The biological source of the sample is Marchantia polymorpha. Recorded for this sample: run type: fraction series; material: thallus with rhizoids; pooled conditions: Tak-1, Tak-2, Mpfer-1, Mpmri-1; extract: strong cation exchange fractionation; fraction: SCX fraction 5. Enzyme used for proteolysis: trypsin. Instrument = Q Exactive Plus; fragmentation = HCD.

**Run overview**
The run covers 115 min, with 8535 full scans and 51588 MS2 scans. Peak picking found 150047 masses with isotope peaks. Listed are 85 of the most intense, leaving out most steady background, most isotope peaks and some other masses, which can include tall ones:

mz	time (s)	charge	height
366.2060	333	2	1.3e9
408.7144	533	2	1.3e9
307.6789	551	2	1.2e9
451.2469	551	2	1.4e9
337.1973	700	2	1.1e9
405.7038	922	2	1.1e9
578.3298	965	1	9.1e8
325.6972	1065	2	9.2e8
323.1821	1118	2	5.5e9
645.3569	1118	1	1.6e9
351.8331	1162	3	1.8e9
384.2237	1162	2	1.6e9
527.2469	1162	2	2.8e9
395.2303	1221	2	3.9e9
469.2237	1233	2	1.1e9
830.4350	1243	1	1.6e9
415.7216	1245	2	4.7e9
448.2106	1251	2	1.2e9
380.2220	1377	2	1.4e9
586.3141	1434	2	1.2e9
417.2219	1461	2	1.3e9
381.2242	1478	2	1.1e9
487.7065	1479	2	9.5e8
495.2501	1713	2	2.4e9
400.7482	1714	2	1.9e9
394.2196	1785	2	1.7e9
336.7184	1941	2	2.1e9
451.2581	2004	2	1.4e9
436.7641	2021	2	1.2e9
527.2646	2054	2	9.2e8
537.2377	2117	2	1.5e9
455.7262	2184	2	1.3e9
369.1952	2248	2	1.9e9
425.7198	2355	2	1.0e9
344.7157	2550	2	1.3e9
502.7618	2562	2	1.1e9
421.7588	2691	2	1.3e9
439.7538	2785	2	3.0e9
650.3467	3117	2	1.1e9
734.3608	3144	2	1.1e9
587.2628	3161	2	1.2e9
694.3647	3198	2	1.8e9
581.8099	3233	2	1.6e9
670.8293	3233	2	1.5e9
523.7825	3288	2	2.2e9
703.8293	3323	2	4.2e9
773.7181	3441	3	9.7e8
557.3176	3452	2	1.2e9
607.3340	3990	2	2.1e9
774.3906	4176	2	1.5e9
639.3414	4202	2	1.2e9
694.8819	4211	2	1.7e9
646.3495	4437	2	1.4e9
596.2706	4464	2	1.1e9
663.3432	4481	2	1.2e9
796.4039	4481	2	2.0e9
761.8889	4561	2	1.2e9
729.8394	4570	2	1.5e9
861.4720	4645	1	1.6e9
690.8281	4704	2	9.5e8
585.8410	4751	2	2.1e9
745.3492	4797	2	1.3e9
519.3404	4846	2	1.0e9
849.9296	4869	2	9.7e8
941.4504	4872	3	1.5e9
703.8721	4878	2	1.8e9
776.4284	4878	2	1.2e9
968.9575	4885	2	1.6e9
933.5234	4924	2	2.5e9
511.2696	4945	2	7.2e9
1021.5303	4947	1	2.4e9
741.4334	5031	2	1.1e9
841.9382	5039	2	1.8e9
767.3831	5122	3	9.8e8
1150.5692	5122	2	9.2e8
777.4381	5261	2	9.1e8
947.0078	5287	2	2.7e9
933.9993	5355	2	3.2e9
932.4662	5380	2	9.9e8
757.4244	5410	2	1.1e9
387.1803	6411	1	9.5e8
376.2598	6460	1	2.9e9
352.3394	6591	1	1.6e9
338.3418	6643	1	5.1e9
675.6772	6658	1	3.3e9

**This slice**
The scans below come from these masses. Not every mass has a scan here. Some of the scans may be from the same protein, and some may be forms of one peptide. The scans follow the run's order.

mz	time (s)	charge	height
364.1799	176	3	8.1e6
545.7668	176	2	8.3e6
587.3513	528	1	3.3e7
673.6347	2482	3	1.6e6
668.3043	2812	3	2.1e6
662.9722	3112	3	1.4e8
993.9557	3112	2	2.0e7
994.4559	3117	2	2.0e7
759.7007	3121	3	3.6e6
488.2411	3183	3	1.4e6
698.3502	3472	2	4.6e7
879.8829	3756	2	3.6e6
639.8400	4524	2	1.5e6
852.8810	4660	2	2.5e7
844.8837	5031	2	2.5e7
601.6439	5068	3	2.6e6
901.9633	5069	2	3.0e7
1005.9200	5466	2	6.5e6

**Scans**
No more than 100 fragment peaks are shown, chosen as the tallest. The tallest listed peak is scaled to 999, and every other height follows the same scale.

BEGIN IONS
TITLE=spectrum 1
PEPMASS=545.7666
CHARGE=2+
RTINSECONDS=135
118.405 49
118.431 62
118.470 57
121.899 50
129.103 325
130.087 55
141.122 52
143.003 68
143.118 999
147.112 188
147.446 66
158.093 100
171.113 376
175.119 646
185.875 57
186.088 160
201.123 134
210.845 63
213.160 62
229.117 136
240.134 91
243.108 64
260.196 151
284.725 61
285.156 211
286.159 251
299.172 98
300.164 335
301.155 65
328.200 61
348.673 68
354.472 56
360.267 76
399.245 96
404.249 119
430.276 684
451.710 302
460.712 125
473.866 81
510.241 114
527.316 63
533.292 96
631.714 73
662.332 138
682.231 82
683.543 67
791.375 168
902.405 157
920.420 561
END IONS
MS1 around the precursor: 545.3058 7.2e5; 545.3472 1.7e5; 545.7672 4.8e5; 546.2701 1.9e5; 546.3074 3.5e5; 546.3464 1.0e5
ID: AVEEEEKEK, 0.99
Matched peaks:
143.118  a2
920.420  y7
171.113  b2
129.103  y1-H2O
451.710  y7-H2O^2+
147.112  y1
791.375  y6
902.405  y7-H2O
662.332  y5
229.117  int. VE
201.123  int. VE-CO
460.712  y7^2+
404.249  y3
510.241  y8^2+
533.292  y4
130.087  y1-NH3

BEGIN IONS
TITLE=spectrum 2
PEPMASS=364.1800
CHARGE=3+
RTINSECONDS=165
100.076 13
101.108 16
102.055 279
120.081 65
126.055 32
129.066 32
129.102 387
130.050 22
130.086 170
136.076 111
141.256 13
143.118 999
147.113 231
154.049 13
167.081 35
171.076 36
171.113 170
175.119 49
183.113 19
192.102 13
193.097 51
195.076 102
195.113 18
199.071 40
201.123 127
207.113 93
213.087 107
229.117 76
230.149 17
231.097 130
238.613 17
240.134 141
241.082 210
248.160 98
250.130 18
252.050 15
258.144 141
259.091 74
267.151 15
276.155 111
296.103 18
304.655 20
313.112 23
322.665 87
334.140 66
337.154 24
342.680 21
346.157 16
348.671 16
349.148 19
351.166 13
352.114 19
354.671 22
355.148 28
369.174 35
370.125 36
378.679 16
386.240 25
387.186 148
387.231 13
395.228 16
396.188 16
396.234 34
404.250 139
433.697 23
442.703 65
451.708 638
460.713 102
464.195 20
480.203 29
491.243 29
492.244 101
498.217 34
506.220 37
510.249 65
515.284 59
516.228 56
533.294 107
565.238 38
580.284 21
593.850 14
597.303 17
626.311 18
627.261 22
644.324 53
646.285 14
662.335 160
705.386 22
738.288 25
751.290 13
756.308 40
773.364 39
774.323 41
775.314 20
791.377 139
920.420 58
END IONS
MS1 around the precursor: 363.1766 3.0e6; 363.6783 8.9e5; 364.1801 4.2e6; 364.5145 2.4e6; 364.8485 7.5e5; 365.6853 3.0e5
The same neutral mass as scan 1, in a different charge state and at about the same time. Shared peaks include that scan's y1, y3, y4, y5, y6, y7, y7^2+ and y8^2+.
ID: AVEEEEKEK, 0.99
Matched peaks:
143.118  a2
451.708  y7-H2O^2+
129.102  y1-H2O
102.055  imm E
147.113  y1
241.082  int. EE-H2O
130.086  y1-NH3
171.113  b2
662.335  y5
387.186  y6-H2O^2+
258.144  y2-H2O
791.377  y6
404.250  y3
231.097  int. EE-CO
201.123  int. VE-CO
276.155  y2
533.294  y4
460.713  y7^2+
322.665  y5-H2O^2+
229.117  int. VE
259.091  int. EE
510.249  y8^2+
515.284  y4-H2O
920.420  y7
516.228  int. EEEK
644.324  y5-H2O
773.364  y6-H2O
386.240  y3-H2O
101.108  imm K
396.188  y6^2+
267.151  y4^2+

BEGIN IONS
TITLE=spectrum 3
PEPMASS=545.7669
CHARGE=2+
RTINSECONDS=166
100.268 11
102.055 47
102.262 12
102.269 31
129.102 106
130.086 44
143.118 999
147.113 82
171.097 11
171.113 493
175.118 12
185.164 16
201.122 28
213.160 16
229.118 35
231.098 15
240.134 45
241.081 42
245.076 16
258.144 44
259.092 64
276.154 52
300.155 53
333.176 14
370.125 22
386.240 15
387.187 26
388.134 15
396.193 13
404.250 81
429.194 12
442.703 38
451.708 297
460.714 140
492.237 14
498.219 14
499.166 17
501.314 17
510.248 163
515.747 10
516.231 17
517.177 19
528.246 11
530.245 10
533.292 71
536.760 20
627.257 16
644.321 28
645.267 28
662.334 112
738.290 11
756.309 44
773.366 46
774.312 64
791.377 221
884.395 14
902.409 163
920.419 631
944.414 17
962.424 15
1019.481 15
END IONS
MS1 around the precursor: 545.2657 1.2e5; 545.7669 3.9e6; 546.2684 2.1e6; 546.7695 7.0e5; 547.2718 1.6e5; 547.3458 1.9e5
Same precursor as scan 1. The peaks in common include scan 1's y1, y3, y4, y5, y6, y7, y7^2+ and y8^2+.
ID: AVEEEEKEK, 0.99
Matched peaks:
143.118  a2
920.419  y7
171.113  b2
451.708  y7-H2O^2+
791.377  y6
510.248  y8^2+
902.409  y7-H2O
460.714  y7^2+
662.334  y5
129.102  y1-H2O
147.113  y1
404.250  y3
533.292  y4
259.092  int. EE
300.155  b3
276.154  y2
102.055  imm E
773.366  y6-H2O
130.086  y1-NH3
258.144  y2-H2O
241.081  int. EE-H2O
229.118  int. VE
201.122  int. VE-CO
644.321  y5-H2O
387.187  y6-H2O^2+
370.125  int. EEE-H2O
536.760  precursor-H2O^2+
517.177  int. EEEE
516.231  int. EEEK
944.414  b8
388.134  int. EEE
386.240  y3-H2O
231.098  int. EE-CO
1019.481  y8
396.193  y6^2+
429.194  b4

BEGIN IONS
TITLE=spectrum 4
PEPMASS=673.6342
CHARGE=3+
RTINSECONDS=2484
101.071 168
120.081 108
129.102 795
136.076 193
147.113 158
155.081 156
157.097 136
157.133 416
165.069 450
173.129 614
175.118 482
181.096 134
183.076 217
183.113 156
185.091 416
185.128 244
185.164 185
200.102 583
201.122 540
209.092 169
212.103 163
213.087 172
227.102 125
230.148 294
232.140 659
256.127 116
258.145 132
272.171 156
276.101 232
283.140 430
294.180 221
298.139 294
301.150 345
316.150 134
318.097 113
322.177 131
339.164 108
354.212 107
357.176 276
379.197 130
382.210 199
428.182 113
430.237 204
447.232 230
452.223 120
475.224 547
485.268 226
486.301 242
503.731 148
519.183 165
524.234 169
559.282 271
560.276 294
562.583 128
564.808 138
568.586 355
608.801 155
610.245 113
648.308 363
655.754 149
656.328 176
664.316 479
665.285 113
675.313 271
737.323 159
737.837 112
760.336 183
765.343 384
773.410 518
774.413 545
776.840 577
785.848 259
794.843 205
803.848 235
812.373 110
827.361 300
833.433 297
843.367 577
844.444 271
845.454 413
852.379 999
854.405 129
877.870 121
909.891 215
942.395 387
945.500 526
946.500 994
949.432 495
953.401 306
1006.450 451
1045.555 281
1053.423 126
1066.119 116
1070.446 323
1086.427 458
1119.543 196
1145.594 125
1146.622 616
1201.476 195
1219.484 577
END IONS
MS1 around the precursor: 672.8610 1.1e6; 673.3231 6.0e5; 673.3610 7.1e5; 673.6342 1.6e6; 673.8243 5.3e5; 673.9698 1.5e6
ID: ISDPSATKPDDW[+31.9898]DESAPR, 0.80
Matched peaks:
852.379  y15^2+
173.129  a2
1219.484  y10
843.367  y15-H2O^2+
201.122  b2
175.118  y1
568.586  y15^3+
953.401  y17^2+
298.139  b3-H2O
357.176  int. PSAT
559.282  y5
803.848  y14^2+
485.268  int. PSATK
909.891  y16^2+
794.843  y14-H2O^2+
430.237  y4
1201.476  y10-H2O
760.336  y13^2+
183.113  b2-H2O
272.171  y2
316.150  b3
256.127  int. PSA
665.285  y11-H2O^2+
610.245  y10^2+

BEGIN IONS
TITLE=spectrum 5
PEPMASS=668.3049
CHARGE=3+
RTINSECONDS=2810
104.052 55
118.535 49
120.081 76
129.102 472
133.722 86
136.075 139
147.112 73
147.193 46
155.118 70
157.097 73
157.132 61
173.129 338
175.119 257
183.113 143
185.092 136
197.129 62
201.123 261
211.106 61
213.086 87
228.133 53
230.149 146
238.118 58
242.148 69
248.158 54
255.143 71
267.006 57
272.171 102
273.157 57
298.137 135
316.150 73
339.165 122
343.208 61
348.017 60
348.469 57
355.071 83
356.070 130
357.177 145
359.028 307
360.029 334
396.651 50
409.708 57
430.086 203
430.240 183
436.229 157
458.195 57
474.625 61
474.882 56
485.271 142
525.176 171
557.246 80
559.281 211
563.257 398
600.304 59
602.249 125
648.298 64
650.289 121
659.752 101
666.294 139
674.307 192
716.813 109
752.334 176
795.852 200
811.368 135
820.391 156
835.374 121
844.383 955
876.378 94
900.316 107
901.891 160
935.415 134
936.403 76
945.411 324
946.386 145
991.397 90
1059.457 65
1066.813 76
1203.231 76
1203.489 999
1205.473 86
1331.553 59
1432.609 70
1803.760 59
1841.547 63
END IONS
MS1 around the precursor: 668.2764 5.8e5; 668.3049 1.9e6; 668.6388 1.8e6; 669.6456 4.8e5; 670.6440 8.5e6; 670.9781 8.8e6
ID: ISDPSATKPDDW[+15.9949]DESAPR, 0.90
Matched peaks:
1203.489  y10
844.383  y15^2+
563.257  y15^3+
173.129  a2
945.411  y17^2+
201.123  b2
175.119  y1
559.281  y5
795.852  y14^2+
674.307  y6
430.240  y4
752.334  y13^2+
901.891  y16^2+
230.149  int. TK
357.177  int. PSAT
183.113  b2-H2O
485.271  int. PSATK
666.294  y11^2+
185.092  int. PS
298.137  b3-H2O
602.249  y10^2+
835.374  y15-H2O^2+
716.813  y12^2+
272.171  y2
876.378  y7
991.397  y8
213.086  int. DP
936.403  y17-H2O^2+
316.150  b3
157.097  int. PS-CO
255.143  y2-NH3
1432.609  y12
343.208  y3

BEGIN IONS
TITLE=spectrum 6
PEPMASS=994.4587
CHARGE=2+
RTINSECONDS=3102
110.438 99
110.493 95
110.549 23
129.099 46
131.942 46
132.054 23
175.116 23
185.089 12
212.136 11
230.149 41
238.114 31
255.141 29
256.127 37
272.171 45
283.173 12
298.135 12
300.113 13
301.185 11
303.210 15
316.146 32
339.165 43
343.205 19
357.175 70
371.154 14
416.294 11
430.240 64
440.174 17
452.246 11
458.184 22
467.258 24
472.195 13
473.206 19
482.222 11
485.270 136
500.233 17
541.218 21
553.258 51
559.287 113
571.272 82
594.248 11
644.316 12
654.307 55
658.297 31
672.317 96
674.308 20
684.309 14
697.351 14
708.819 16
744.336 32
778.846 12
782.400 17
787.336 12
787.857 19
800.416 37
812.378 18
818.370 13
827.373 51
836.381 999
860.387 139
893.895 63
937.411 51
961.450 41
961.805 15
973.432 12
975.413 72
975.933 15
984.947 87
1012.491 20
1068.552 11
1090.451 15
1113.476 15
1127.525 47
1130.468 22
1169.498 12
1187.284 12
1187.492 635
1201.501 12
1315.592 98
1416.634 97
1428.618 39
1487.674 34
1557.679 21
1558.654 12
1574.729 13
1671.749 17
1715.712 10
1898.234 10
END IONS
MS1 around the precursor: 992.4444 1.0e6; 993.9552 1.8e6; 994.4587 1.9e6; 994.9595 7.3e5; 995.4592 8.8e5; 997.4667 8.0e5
ID: ISDPSATKPDDWDESAPR as its M+1 isotope, 0.99
Matched peaks:
836.381  y15^2+
1187.492  y10
860.387  y7
485.270  int. PSATK
559.287  y5
1315.592  y11
1416.634  y12
672.317  b7
984.947  precursor-H2O^2+
571.272  b6
975.413  y8
357.175  int. PSAT
430.240  y4
893.895  y16^2+
654.307  b7-H2O
937.411  y17^2+
553.258  b6-H2O
827.373  y15-H2O^2+
1127.525  b11
272.171  y2
230.149  int. TK
1428.618  b13
800.416  b8
256.127  int. PSA
1487.674  y13
316.146  b3
744.336  y13^2+
658.297  y11^2+
255.141  y2-NH3
175.116  y1
1557.679  b14
1012.491  b10
674.308  y6
343.205  y3
787.857  y14^2+
782.400  b8-H2O
500.233  b5
1671.749  y15
708.819  y12^2+
1090.451  y9
371.154  int. DPSA
298.135  b3-H2O
778.846  y14-H2O^2+
1169.498  y10-H2O
283.173  int. ATK-H2O
594.248  y10^2+
301.185  int. ATK
482.222  b5-H2O
1715.712  b16

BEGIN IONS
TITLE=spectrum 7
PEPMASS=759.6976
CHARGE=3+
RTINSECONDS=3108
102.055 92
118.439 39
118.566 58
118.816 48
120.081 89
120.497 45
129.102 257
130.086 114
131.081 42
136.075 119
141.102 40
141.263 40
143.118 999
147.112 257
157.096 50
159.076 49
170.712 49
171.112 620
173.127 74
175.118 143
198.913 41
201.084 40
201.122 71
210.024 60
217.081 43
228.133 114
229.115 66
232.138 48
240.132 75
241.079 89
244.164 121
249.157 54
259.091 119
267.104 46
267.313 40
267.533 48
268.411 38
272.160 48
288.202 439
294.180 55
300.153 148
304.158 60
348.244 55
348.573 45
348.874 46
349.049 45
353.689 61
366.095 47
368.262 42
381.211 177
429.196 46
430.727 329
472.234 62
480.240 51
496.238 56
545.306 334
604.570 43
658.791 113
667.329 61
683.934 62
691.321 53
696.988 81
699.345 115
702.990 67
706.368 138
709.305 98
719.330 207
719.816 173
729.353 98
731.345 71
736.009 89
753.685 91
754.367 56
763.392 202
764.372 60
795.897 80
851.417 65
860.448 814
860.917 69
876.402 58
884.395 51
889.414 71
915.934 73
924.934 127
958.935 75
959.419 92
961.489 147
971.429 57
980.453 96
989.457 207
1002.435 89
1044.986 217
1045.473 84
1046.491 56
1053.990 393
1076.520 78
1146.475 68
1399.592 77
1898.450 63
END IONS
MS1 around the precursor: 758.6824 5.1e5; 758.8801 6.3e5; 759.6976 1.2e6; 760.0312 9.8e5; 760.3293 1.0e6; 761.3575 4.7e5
Against scan 3, this peptide measures about 1186.55 Da heavier. Shared peaks include scan 3's b2, b3, b4 and y1. Moved by the same mass, divided by the ion's charge: scan 3's y6^2+ to 989.457 (y17^2+ here), y7^2+ to 1053.990 (y18^2+ here).
ID: AVEEEEKEKEDTPGPLDSFK, 0.99
Matched peaks:
143.118  a2
860.448  y8
171.112  b2
1053.990  y18^2+
430.727  y8^2+
129.102  y1-H2O
147.112  y1
1044.986  y18-H2O^2+
989.457  y17^2+
763.392  y7
381.211  y3
300.153  b3
961.489  y9
706.368  y6
924.934  y16^2+
259.091  int. EE
130.086  y1-NH3
658.791  b11^2+
980.453  y17-H2O^2+
102.055  imm E
753.685  precursor-H2O^3+
241.079  int. EE-H2O
736.009  y19^3+
120.081  imm F
1045.473  y18-NH3^2+
795.897  y14^2+
1076.520  y10
915.934  y16-H2O^2+
201.122  int. VE-CO
702.990  y18^3+
229.115  int. VE
851.417  y15-H2O^2+
667.329  y12^2+
353.689  y6^2+
496.238  y4
294.180  y2
480.240  int. PGPLD
272.160  a3
429.196  b4
217.081  int. DT

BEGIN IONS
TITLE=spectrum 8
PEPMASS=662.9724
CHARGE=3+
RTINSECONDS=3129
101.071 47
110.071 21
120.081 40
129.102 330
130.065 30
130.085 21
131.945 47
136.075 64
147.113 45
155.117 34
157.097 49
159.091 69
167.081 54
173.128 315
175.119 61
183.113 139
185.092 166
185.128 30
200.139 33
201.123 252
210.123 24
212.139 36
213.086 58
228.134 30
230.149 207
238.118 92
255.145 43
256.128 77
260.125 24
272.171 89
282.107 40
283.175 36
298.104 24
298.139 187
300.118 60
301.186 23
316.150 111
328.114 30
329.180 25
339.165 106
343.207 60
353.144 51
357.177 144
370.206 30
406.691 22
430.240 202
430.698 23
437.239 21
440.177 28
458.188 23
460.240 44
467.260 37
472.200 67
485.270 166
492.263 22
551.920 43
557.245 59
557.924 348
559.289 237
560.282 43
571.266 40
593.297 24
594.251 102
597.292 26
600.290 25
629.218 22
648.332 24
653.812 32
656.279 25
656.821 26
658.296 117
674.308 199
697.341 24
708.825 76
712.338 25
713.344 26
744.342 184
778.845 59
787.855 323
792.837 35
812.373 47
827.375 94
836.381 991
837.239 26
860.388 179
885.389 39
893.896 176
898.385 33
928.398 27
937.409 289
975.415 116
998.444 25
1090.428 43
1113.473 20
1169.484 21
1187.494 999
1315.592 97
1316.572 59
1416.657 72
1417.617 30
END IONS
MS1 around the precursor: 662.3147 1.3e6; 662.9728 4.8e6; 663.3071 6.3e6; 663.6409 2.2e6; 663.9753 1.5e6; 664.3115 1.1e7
Compared with scan 5, this peptide measures about 16.00 Da lighter. The peaks in common include that scan's b2, b3, y1, y2, y3, y4, y5 and y6. Shifted by that mass, divided by the ion's charge: that scan's y7 to 860.388, y8 to 975.415, y10 to 1187.494, y10^2+ to 594.251, y11^2+ to 658.296.
ID: ISDPSATKPDDWDESAPR, 0.99
Matched peaks:
1187.494  y10
836.381  y15^2+
557.924  y15^3+
787.855  y14^2+
173.128  a2
937.409  y17^2+
201.123  b2
559.289  y5
230.149  int. TK
430.240  y4
674.308  y6
298.139  b3-H2O
744.342  y13^2+
860.388  y7
893.896  y16^2+
185.092  int. PS
485.270  int. PSATK
357.177  int. PSAT
183.113  b2-H2O
658.296  y11^2+
975.415  y8
316.150  b3
594.251  y10^2+
1315.592  y11
827.375  y15-H2O^2+
238.118  int. PSA-H2O
272.171  y2
256.128  int. PSA
708.825  y12^2+
159.091  imm W
175.119  y1
343.207  y3
300.118  int. SDP
778.845  y14-H2O^2+
213.086  int. DP
167.081  int. PS-H2O
157.097  int. PS-CO
255.145  y2-NH3
571.266  b6
282.107  int. SDP-H2O
885.389  y16-NH3^2+
283.175  int. ATK-H2O
212.139  int. TK-H2O
898.385  b17-NH3^2+
328.114  int. PDD
928.398  y17-H2O^2+
260.125  int. SAT
301.186  int. ATK
430.698  y7^2+
629.218  int. PDDWD
1169.484  y10-H2O

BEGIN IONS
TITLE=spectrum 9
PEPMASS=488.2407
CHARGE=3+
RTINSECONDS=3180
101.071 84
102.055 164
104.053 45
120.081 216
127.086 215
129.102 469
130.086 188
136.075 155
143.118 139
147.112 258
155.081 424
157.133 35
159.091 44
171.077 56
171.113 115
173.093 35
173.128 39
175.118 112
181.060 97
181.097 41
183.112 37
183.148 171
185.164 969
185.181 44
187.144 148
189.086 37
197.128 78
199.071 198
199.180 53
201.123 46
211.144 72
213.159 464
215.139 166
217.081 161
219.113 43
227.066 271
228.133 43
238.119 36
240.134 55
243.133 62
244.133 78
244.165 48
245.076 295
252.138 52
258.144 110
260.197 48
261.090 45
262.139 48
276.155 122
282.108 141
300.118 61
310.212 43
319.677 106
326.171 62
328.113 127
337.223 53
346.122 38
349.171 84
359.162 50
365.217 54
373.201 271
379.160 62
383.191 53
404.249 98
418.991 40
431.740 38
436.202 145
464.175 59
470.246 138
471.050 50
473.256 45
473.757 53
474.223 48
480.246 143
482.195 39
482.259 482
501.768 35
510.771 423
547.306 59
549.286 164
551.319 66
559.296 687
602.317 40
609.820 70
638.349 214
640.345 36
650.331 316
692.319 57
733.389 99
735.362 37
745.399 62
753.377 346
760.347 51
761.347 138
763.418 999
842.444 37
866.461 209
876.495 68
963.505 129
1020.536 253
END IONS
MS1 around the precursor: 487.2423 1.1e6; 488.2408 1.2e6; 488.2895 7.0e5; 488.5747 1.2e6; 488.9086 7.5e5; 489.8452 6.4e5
ID: EDTPGPLDSFKEK, 0.99
Matched peaks:
559.296  y10^2+
482.259  y8^2+
129.102  y1-H2O
510.771  y9^2+
753.377  y6
245.076  b2
227.066  b2-H2O
373.201  y10^3+
147.112  y1
1020.536  y9
120.081  imm F
638.349  y5
866.461  y7
130.086  y1-NH3
102.055  a1
217.081  a2
480.246  int. PGPLD
963.505  y8
328.113  b3-H2O
276.155  y2
258.144  y2-H2O
319.677  y5^2+
404.249  y3
609.820  y11^2+
551.319  y4
326.171  int. PLD
692.319  b7-H2O
365.217  int. PGPL
383.191  int. GPLD
473.757  y8-H2O^2+ isotope
473.256  y8-H2O^2+
346.122  b3
735.362  y6-H2O
501.768  y9-H2O^2+
Probably mixed in: VILTLSSDK [z=2] - b2 213.159, y2 262.139, y3 349.171, y4 436.202, y5 549.286, y6 650.331, y7 763.418

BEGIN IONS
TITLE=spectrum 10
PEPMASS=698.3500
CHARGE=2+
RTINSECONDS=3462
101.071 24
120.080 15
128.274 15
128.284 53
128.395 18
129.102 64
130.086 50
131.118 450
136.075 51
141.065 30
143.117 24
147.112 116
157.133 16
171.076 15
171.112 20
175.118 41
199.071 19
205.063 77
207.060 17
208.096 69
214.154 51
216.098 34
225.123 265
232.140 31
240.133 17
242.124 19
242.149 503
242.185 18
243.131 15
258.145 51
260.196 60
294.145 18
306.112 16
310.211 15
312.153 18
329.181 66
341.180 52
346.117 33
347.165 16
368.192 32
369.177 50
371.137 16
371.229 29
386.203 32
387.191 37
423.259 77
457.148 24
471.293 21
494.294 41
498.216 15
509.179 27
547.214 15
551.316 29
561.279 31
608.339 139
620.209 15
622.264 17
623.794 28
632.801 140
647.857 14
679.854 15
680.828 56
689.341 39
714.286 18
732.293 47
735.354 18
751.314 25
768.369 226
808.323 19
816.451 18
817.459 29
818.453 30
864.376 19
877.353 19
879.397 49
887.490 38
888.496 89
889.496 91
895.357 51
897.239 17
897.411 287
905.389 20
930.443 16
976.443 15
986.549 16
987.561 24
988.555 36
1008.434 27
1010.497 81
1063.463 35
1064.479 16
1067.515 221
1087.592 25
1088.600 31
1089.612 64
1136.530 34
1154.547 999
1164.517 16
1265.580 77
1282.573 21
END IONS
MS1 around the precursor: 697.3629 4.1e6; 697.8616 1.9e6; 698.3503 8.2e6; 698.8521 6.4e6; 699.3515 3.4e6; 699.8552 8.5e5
ID: LQSGLEC[+57.0215]GGAYLK, 0.99
Matched peaks:
1154.547  y11
242.149  b2
897.411  y8
225.123  b2-NH3
768.369  y7
1067.515  y10
632.801  y12-H2O^2+
608.339  y6
147.112  y1
1010.497  y9
1265.580  y12-NH3
423.259  y3
329.181  b3
129.102  y1-H2O
260.196  y2
258.145  int. SGL
136.075  imm Y
214.154  a2
369.177  b4-NH3
130.086  y1-NH3
879.397  y8-H2O
494.294  y4
689.341  precursor-H2O^2+
216.098  int. QS
1136.530  y11-H2O
346.117  int. C[+57.0215]GGA
386.203  b4
368.192  b4-H2O
551.316  y5
143.117  int. GL-CO
101.071  imm Q
171.112  int. GL
242.185  y2-H2O
312.153  b3-NH3
240.133  int. SGL-H2O
243.131  int. LE

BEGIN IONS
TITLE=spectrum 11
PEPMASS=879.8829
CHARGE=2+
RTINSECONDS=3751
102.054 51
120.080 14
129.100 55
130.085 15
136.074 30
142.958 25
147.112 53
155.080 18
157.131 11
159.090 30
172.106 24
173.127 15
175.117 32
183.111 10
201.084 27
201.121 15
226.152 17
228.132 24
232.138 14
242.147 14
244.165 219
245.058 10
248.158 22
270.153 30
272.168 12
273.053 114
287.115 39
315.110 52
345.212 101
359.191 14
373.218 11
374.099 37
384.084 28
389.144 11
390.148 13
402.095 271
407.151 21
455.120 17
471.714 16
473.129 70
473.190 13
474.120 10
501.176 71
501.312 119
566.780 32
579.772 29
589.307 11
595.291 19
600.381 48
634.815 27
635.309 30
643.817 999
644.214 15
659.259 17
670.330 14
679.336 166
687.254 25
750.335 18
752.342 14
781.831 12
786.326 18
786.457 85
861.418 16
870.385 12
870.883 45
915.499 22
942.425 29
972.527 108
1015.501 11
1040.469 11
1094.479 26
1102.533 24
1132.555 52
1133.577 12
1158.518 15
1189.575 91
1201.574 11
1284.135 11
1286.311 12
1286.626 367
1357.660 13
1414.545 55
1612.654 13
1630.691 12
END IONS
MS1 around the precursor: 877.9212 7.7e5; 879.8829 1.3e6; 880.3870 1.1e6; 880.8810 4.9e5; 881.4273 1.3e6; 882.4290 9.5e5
ID: C[+39.9949]EEAPGC[+57.0215]GEWVRPTK, 0.75
Matched peaks:
643.817  y11^2+
1286.626  y11
402.095  b3
679.336  y12^2+
501.312  y4
273.053  b2
972.527  y8
345.212  y3
1189.575  y10
786.457  y6
501.176  int. PGC[+57.0215]GE
473.129  b4
129.100  y1-H2O
1414.545  b12
147.112  y1
1132.555  y9
315.110  int. PGC[+57.0215]
102.054  imm E
600.381  y5
374.099  a3
566.780  y9^2+
159.090  imm W
635.309  y11-NH3^2+
384.084  b3-H2O
634.815  y11-H2O^2+
201.084  int. EA
687.254  int. PGC[+57.0215]GEW
248.158  y2
915.499  y7
595.291  y10^2+
155.080  int. PG
455.120  b4-H2O
130.085  y1-NH3
670.330  y12-H2O^2+
1357.660  y12
1612.654  b14
245.058  a2

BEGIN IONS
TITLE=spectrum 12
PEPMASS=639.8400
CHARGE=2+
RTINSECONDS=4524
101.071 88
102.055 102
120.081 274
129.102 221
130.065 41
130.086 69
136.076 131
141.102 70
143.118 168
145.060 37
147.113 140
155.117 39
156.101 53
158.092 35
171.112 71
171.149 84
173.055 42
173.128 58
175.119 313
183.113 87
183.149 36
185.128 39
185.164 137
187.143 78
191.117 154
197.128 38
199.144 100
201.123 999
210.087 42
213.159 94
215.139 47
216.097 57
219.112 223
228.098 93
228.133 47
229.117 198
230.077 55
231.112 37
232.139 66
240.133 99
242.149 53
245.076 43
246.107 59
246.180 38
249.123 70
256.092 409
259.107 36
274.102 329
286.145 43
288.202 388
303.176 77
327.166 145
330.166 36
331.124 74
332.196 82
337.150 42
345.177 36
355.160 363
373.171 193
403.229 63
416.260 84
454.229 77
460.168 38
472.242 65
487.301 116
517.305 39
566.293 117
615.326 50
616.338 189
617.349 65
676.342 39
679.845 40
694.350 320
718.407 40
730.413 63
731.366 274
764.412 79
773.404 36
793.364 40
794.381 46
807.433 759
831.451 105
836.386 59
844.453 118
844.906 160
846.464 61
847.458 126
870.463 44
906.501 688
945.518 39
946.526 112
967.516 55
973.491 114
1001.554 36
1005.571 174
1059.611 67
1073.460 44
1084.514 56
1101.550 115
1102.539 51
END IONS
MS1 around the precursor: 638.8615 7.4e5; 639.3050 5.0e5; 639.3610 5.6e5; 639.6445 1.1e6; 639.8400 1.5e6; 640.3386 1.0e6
ID: DGTVVLQYDLR, 0.99
Matched peaks:
807.433  y6
906.501  y7
256.092  b3-H2O
288.202  y2
355.160  b4-H2O
274.102  b3
694.350  y5
175.119  y1
373.171  b4
1005.571  y8
136.076  imm Y
566.293  y4
101.071  imm Q
454.229  b5-H2O
472.242  b5
403.229  y3
246.107  a3
173.055  b2
676.342  y5-H2O
145.060  a2
345.177  a4
158.092  y1-NH3
Probably mixed in: DITNDEKQELDEALQR [z=3] - b2 229.117, y2 303.176, b3 330.166, y3 416.260, y4 487.301, y5 616.338, y6 731.366, y7 844.453, y8 973.491, y9 1101.550

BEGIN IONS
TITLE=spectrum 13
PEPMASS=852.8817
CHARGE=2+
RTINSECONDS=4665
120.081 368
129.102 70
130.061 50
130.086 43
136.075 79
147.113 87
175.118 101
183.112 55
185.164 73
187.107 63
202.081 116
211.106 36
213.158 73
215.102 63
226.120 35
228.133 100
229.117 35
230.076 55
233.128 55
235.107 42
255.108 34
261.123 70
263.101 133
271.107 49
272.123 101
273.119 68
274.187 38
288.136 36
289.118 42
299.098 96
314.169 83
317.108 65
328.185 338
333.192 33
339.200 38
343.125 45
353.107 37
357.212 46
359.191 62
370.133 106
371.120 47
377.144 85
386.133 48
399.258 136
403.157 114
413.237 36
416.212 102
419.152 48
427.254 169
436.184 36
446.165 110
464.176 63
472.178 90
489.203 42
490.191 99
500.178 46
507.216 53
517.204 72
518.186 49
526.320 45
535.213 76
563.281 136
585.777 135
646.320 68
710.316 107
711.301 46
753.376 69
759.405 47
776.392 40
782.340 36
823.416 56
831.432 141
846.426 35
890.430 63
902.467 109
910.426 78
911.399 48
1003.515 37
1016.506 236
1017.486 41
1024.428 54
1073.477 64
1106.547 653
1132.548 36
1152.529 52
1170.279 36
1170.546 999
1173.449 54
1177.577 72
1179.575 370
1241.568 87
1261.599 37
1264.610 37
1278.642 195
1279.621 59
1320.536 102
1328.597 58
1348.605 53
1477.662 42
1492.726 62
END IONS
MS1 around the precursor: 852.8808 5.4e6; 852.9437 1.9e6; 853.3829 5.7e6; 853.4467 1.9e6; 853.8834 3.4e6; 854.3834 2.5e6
ID: FDNSAPYSIM[+15.9949]FGPDK, 0.99
Matched peaks:
1170.546  y10
1106.547  y10-CH4SO
120.081  imm F
563.281  y5
585.777  y10^2+
263.101  b2
446.165  b4-H2O
710.316  y6
416.212  y4
299.098  int. DNS-H2O
147.113  y1
377.144  b3
136.075  imm Y
910.426  y8
535.213  b5
517.204  b5-H2O
1177.577  y11-CH4SO
129.102  y1-H2O
273.119  int. NSA
646.320  y6-CH4SO
317.108  int. DNS
464.176  b4
359.191  y3
507.216  a5
1152.529  y10-H2O
518.186  b5-NH3
759.405  y7-CH4SO
130.086  y1-NH3
235.107  a2
1264.610  y12-CH4SO
436.184  a4
255.108  int. NSA-H2O

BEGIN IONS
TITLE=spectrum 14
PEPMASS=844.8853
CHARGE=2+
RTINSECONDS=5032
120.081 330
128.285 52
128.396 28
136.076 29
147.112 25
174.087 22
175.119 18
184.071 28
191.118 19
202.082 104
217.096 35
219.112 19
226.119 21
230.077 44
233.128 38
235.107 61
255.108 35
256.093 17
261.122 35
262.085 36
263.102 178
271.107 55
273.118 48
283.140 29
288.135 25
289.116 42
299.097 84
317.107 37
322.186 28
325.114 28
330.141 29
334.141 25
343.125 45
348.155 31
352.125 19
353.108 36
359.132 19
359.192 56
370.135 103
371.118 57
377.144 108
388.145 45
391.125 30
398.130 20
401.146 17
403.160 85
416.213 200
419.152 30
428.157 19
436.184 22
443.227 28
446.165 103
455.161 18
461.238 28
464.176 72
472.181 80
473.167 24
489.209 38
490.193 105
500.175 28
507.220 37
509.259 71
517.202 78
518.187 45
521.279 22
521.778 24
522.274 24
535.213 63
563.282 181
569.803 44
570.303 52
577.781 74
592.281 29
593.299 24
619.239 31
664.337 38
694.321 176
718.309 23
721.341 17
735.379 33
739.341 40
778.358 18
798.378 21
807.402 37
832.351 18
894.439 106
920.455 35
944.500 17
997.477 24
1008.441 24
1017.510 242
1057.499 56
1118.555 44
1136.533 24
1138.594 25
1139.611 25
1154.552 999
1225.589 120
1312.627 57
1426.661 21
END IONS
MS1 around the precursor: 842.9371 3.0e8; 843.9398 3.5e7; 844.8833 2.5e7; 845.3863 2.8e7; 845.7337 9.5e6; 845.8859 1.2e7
Against scan 13, the neutral mass is about 15.99 Da lighter. Recurring here: scan 13's b2, b3, b4, b5, y1, y3, y4 and y5. Shifted by that mass, divided by the ion's charge: that scan's y6 to 694.321, y8 to 894.439, y10 to 1154.552, y10^2+ to 577.781.
ID: FDNSAPYSIMFGPDK, 0.99
Matched peaks:
1154.552  y10
120.081  imm F
416.213  y4
563.282  y5
263.102  b2
694.321  y6
1225.589  y11
377.144  b3
894.439  y8
202.082  int. NS
446.165  b4-H2O
299.097  int. DNS-H2O
517.202  b5-H2O
577.781  y10^2+
464.176  b4
535.213  b5
235.107  a2
1312.627  y12
359.192  y3
1057.499  y9
273.118  int. NSA
388.145  int. DNSA
518.187  b5-NH3
230.077  int. DN
739.341  int. PYSIMF
233.128  int. PY-CO
507.220  a5
317.107  int. DNS
807.402  y7
255.108  int. NSA-H2O
261.122  int. PY
348.155  int. PYS
136.076  imm Y
592.281  int. PYSIM
461.238  int. PYSI
184.071  int. NS-H2O
147.112  y1
1136.533  y10-H2O
174.087  int. NS-CO
436.184  a4
1426.661  y13
359.132  b3-H2O

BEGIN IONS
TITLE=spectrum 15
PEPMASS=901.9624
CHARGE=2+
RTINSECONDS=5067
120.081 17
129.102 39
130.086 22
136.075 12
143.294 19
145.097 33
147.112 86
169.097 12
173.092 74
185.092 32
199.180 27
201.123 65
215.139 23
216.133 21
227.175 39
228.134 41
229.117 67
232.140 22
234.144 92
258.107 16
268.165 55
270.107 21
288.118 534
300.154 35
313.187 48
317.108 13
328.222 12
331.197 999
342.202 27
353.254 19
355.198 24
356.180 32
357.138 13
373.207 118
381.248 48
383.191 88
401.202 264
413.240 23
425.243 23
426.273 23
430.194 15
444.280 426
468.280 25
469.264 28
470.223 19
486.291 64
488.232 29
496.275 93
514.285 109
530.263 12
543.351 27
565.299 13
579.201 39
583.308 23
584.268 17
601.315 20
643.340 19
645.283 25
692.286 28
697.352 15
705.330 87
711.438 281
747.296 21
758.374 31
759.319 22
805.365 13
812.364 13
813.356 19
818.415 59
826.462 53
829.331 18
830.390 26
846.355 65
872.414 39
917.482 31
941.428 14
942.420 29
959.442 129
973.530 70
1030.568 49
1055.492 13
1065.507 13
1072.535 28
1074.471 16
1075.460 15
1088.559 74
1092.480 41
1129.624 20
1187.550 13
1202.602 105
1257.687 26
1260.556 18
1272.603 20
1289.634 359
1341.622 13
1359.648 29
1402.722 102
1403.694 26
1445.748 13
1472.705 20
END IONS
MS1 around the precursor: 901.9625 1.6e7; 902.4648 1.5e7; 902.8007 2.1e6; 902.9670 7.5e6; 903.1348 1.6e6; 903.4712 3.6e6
ID: TADLLSNDFDPAVIPSK, 0.99
Matched peaks:
331.197  y3
288.118  b3
444.280  y4
1289.634  y12
711.438  y7
401.202  b4
959.442  b9-H2O
373.207  a4
514.285  b5
1202.602  y11
1402.722  y13
496.275  b5-H2O
234.144  y2
383.191  b4-H2O
147.112  y1
173.092  b2
1088.559  y10
973.530  y9
229.117  int. DL
201.123  int. LS
486.291  a5
268.165  int. PAV
826.462  y8
381.248  int. PAVI
313.187  y3-H2O
1092.480  b10
227.175  int. LL
129.102  y1-H2O
300.154  int. ADL
145.097  a2
185.092  int. PS
1359.648  b13
199.180  int. LL-CO
342.202  int. DLL
543.351  y5
830.390  b8
583.308  b6-H2O
426.273  y4-H2O
413.240  int. ADLL
130.086  y1-NH3
216.133  y2-H2O
270.107  b3-H2O
1272.603  y12-NH3
601.315  b6
813.356  b8-NH3
120.081  imm F
1074.471  b10-H2O
430.194  int. LSND
1075.460  b10-NH3
697.352  b7-H2O
317.108  int. SND
1341.622  b13-H2O
169.097  int. PA

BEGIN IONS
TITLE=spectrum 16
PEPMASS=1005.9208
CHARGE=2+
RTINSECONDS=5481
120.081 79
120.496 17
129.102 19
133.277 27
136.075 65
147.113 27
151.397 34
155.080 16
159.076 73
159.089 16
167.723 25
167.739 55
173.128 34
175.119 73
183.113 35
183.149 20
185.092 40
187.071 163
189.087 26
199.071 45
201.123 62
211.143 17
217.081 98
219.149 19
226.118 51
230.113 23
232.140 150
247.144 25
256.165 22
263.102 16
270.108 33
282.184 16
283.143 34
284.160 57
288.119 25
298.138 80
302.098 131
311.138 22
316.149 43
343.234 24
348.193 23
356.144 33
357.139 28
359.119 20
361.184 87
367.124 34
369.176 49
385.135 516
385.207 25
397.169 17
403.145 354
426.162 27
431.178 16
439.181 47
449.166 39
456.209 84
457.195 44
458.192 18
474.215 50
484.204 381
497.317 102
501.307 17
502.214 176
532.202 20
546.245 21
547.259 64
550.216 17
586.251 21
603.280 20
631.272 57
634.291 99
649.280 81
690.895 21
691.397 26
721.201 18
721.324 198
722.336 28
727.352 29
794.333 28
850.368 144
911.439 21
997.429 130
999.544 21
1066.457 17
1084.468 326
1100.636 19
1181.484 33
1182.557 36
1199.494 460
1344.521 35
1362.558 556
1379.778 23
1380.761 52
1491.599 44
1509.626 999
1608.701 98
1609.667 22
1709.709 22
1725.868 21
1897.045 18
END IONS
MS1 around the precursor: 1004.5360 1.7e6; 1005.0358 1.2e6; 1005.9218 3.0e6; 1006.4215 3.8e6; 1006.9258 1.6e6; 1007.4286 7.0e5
ID: DADTVFYDSFESSWEGR, 0.99
Matched peaks:
1509.626  y12
1362.558  y11
385.135  b4-H2O
1199.494  y10
484.204  b5-H2O
403.145  b4
1084.468  y9
721.324  y6
502.214  b5
187.071  b2
232.140  y2
850.368  y7
302.098  b3
997.429  y8
634.291  y5
217.081  int. DT
1608.701  y13
361.184  y3
649.280  b6
298.138  int. DTV-H2O
120.081  imm F
175.119  y1
159.076  a2
136.075  imm Y
547.259  y4
201.123  int. TV
631.272  b6-H2O
474.215  a5
199.071  int. DT-H2O
316.149  int. DTV
183.113  int. TV-H2O
173.128  int. TV-CO
283.143  int. FY-CO
270.108  int. ADT-H2O
1181.484  y10-H2O
794.333  b7-H2O
426.162  int. FYD
189.087  int. DT-CO
288.119  int. ADT
247.144  int. VF
348.193  int. TVF
311.138  int. FY
219.149  int. VF-CO
1066.457  y9-H2O
159.089  imm W

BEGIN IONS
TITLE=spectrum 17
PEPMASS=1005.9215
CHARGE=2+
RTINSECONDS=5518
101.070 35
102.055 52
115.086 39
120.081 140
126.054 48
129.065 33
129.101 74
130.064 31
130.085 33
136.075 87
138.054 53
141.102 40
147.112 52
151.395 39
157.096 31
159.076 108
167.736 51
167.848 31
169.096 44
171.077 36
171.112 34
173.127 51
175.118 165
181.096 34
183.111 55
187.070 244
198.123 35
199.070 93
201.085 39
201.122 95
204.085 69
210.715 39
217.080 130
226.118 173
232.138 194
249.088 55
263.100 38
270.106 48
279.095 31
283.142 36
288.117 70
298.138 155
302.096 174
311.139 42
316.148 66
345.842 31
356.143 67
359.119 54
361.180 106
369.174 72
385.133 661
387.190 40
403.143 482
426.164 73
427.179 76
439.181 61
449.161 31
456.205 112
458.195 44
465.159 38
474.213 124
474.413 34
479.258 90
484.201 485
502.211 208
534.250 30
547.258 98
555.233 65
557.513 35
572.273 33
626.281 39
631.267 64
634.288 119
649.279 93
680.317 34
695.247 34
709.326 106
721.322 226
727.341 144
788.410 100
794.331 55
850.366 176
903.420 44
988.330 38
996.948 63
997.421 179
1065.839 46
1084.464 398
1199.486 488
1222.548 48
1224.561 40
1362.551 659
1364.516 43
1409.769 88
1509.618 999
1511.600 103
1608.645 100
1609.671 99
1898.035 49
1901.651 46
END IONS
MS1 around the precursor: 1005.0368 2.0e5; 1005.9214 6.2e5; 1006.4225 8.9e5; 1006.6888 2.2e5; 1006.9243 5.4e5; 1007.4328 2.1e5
The same precursor as scan 16. Recurring here: that scan's y5, y6, y7, y8, y9, y10, y11 and y12.
ID: DADTVFYDSFESSWEGR, 0.99
Matched peaks:
1509.618  y12
385.133  b4-H2O
1362.551  y11
1199.486  y10
484.201  b5-H2O
403.143  b4
1084.464  y9
187.070  b2
721.322  y6
502.211  b5
232.138  y2
997.421  y8
850.366  y7
302.096  b3
175.118  y1
298.138  int. DTV-H2O
120.081  imm F
217.080  int. DT
474.213  a5
634.288  y5
159.076  a2
361.180  y3
547.258  y4
201.122  int. TV
649.279  b6
199.070  int. DT-H2O
136.075  imm Y
426.164  int. FYD
288.117  int. ADT
316.148  int. DTV
631.267  b6-H2O
794.331  b7-H2O
183.111  int. TV-H2O
102.055  imm E
173.127  int. TV-CO
270.106  int. ADT-H2O
311.139  int. FY
283.142  int. FY-CO
279.095  int. YD

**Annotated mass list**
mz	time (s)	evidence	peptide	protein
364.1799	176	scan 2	AVEEEEKEK	Calnexin homolog (A0AAF6B6Z2)
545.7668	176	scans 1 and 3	AVEEEEKEK	Calnexin homolog (A0AAF6B6Z2)
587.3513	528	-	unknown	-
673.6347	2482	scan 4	ISDPSATKPDDW[+31.9898]DESAPR (uncertain)	Calnexin homolog (A0AAF6B6Z2), if the peptide is right
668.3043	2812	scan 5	ISDPSATKPDDW[+15.9949]DESAPR	Calnexin homolog (A0AAF6B6Z2)
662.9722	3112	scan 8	ISDPSATKPDDWDESAPR	Calnexin homolog (A0AAF6B6Z2)
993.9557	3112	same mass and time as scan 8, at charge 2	ISDPSATKPDDWDESAPR	Calnexin homolog (A0AAF6B6Z2)
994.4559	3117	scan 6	ISDPSATKPDDWDESAPR as its M+1 isotope	Calnexin homolog (A0AAF6B6Z2)
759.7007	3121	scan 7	AVEEEEKEKEDTPGPLDSFK	Calnexin homolog (A0AAF6B6Z2)
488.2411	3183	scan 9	EDTPGPLDSFKEK	Calnexin homolog (A0AAF6B6Z2)
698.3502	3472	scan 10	LQSGLEC[+57.0215]GGAYLK	Calnexin homolog (A0AAF6B6Z2)
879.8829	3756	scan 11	C[+39.9949]EEAPGC[+57.0215]GEWVRPTK (uncertain)	Calnexin homolog (A0AAF6B6Z2), if the peptide is right
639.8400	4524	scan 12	DGTVVLQYDLR	Calnexin homolog (A0AAF6B6Z2)
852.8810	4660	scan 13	FDNSAPYSIM[+15.9949]FGPDK	Calnexin homolog (A0AAF6B6Z2)
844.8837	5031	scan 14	FDNSAPYSIMFGPDK	Calnexin homolog (A0AAF6B6Z2)
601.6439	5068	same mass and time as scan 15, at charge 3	TADLLSNDFDPAVIPSK	Calnexin homolog (A0AAF6B6Z2)
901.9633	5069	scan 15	TADLLSNDFDPAVIPSK	Calnexin homolog (A0AAF6B6Z2)
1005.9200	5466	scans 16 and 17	DADTVFYDSFESSWEGR	Calnexin homolog (A0AAF6B6Z2)

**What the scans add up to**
- Scans 1, 2, 3, 5, 6, 7, 8, 9, 10, 12, 13, 14, 15, 16 and 17: 9 peptides of Calnexin homolog (Mp_4g06370, A0AAF6B6Z2). These scans cover residues 23-39, 88-111, 125-139, 201-217, 236-253 and 408-429 of its 539 residues. Scans 4 and 11 may belong here too.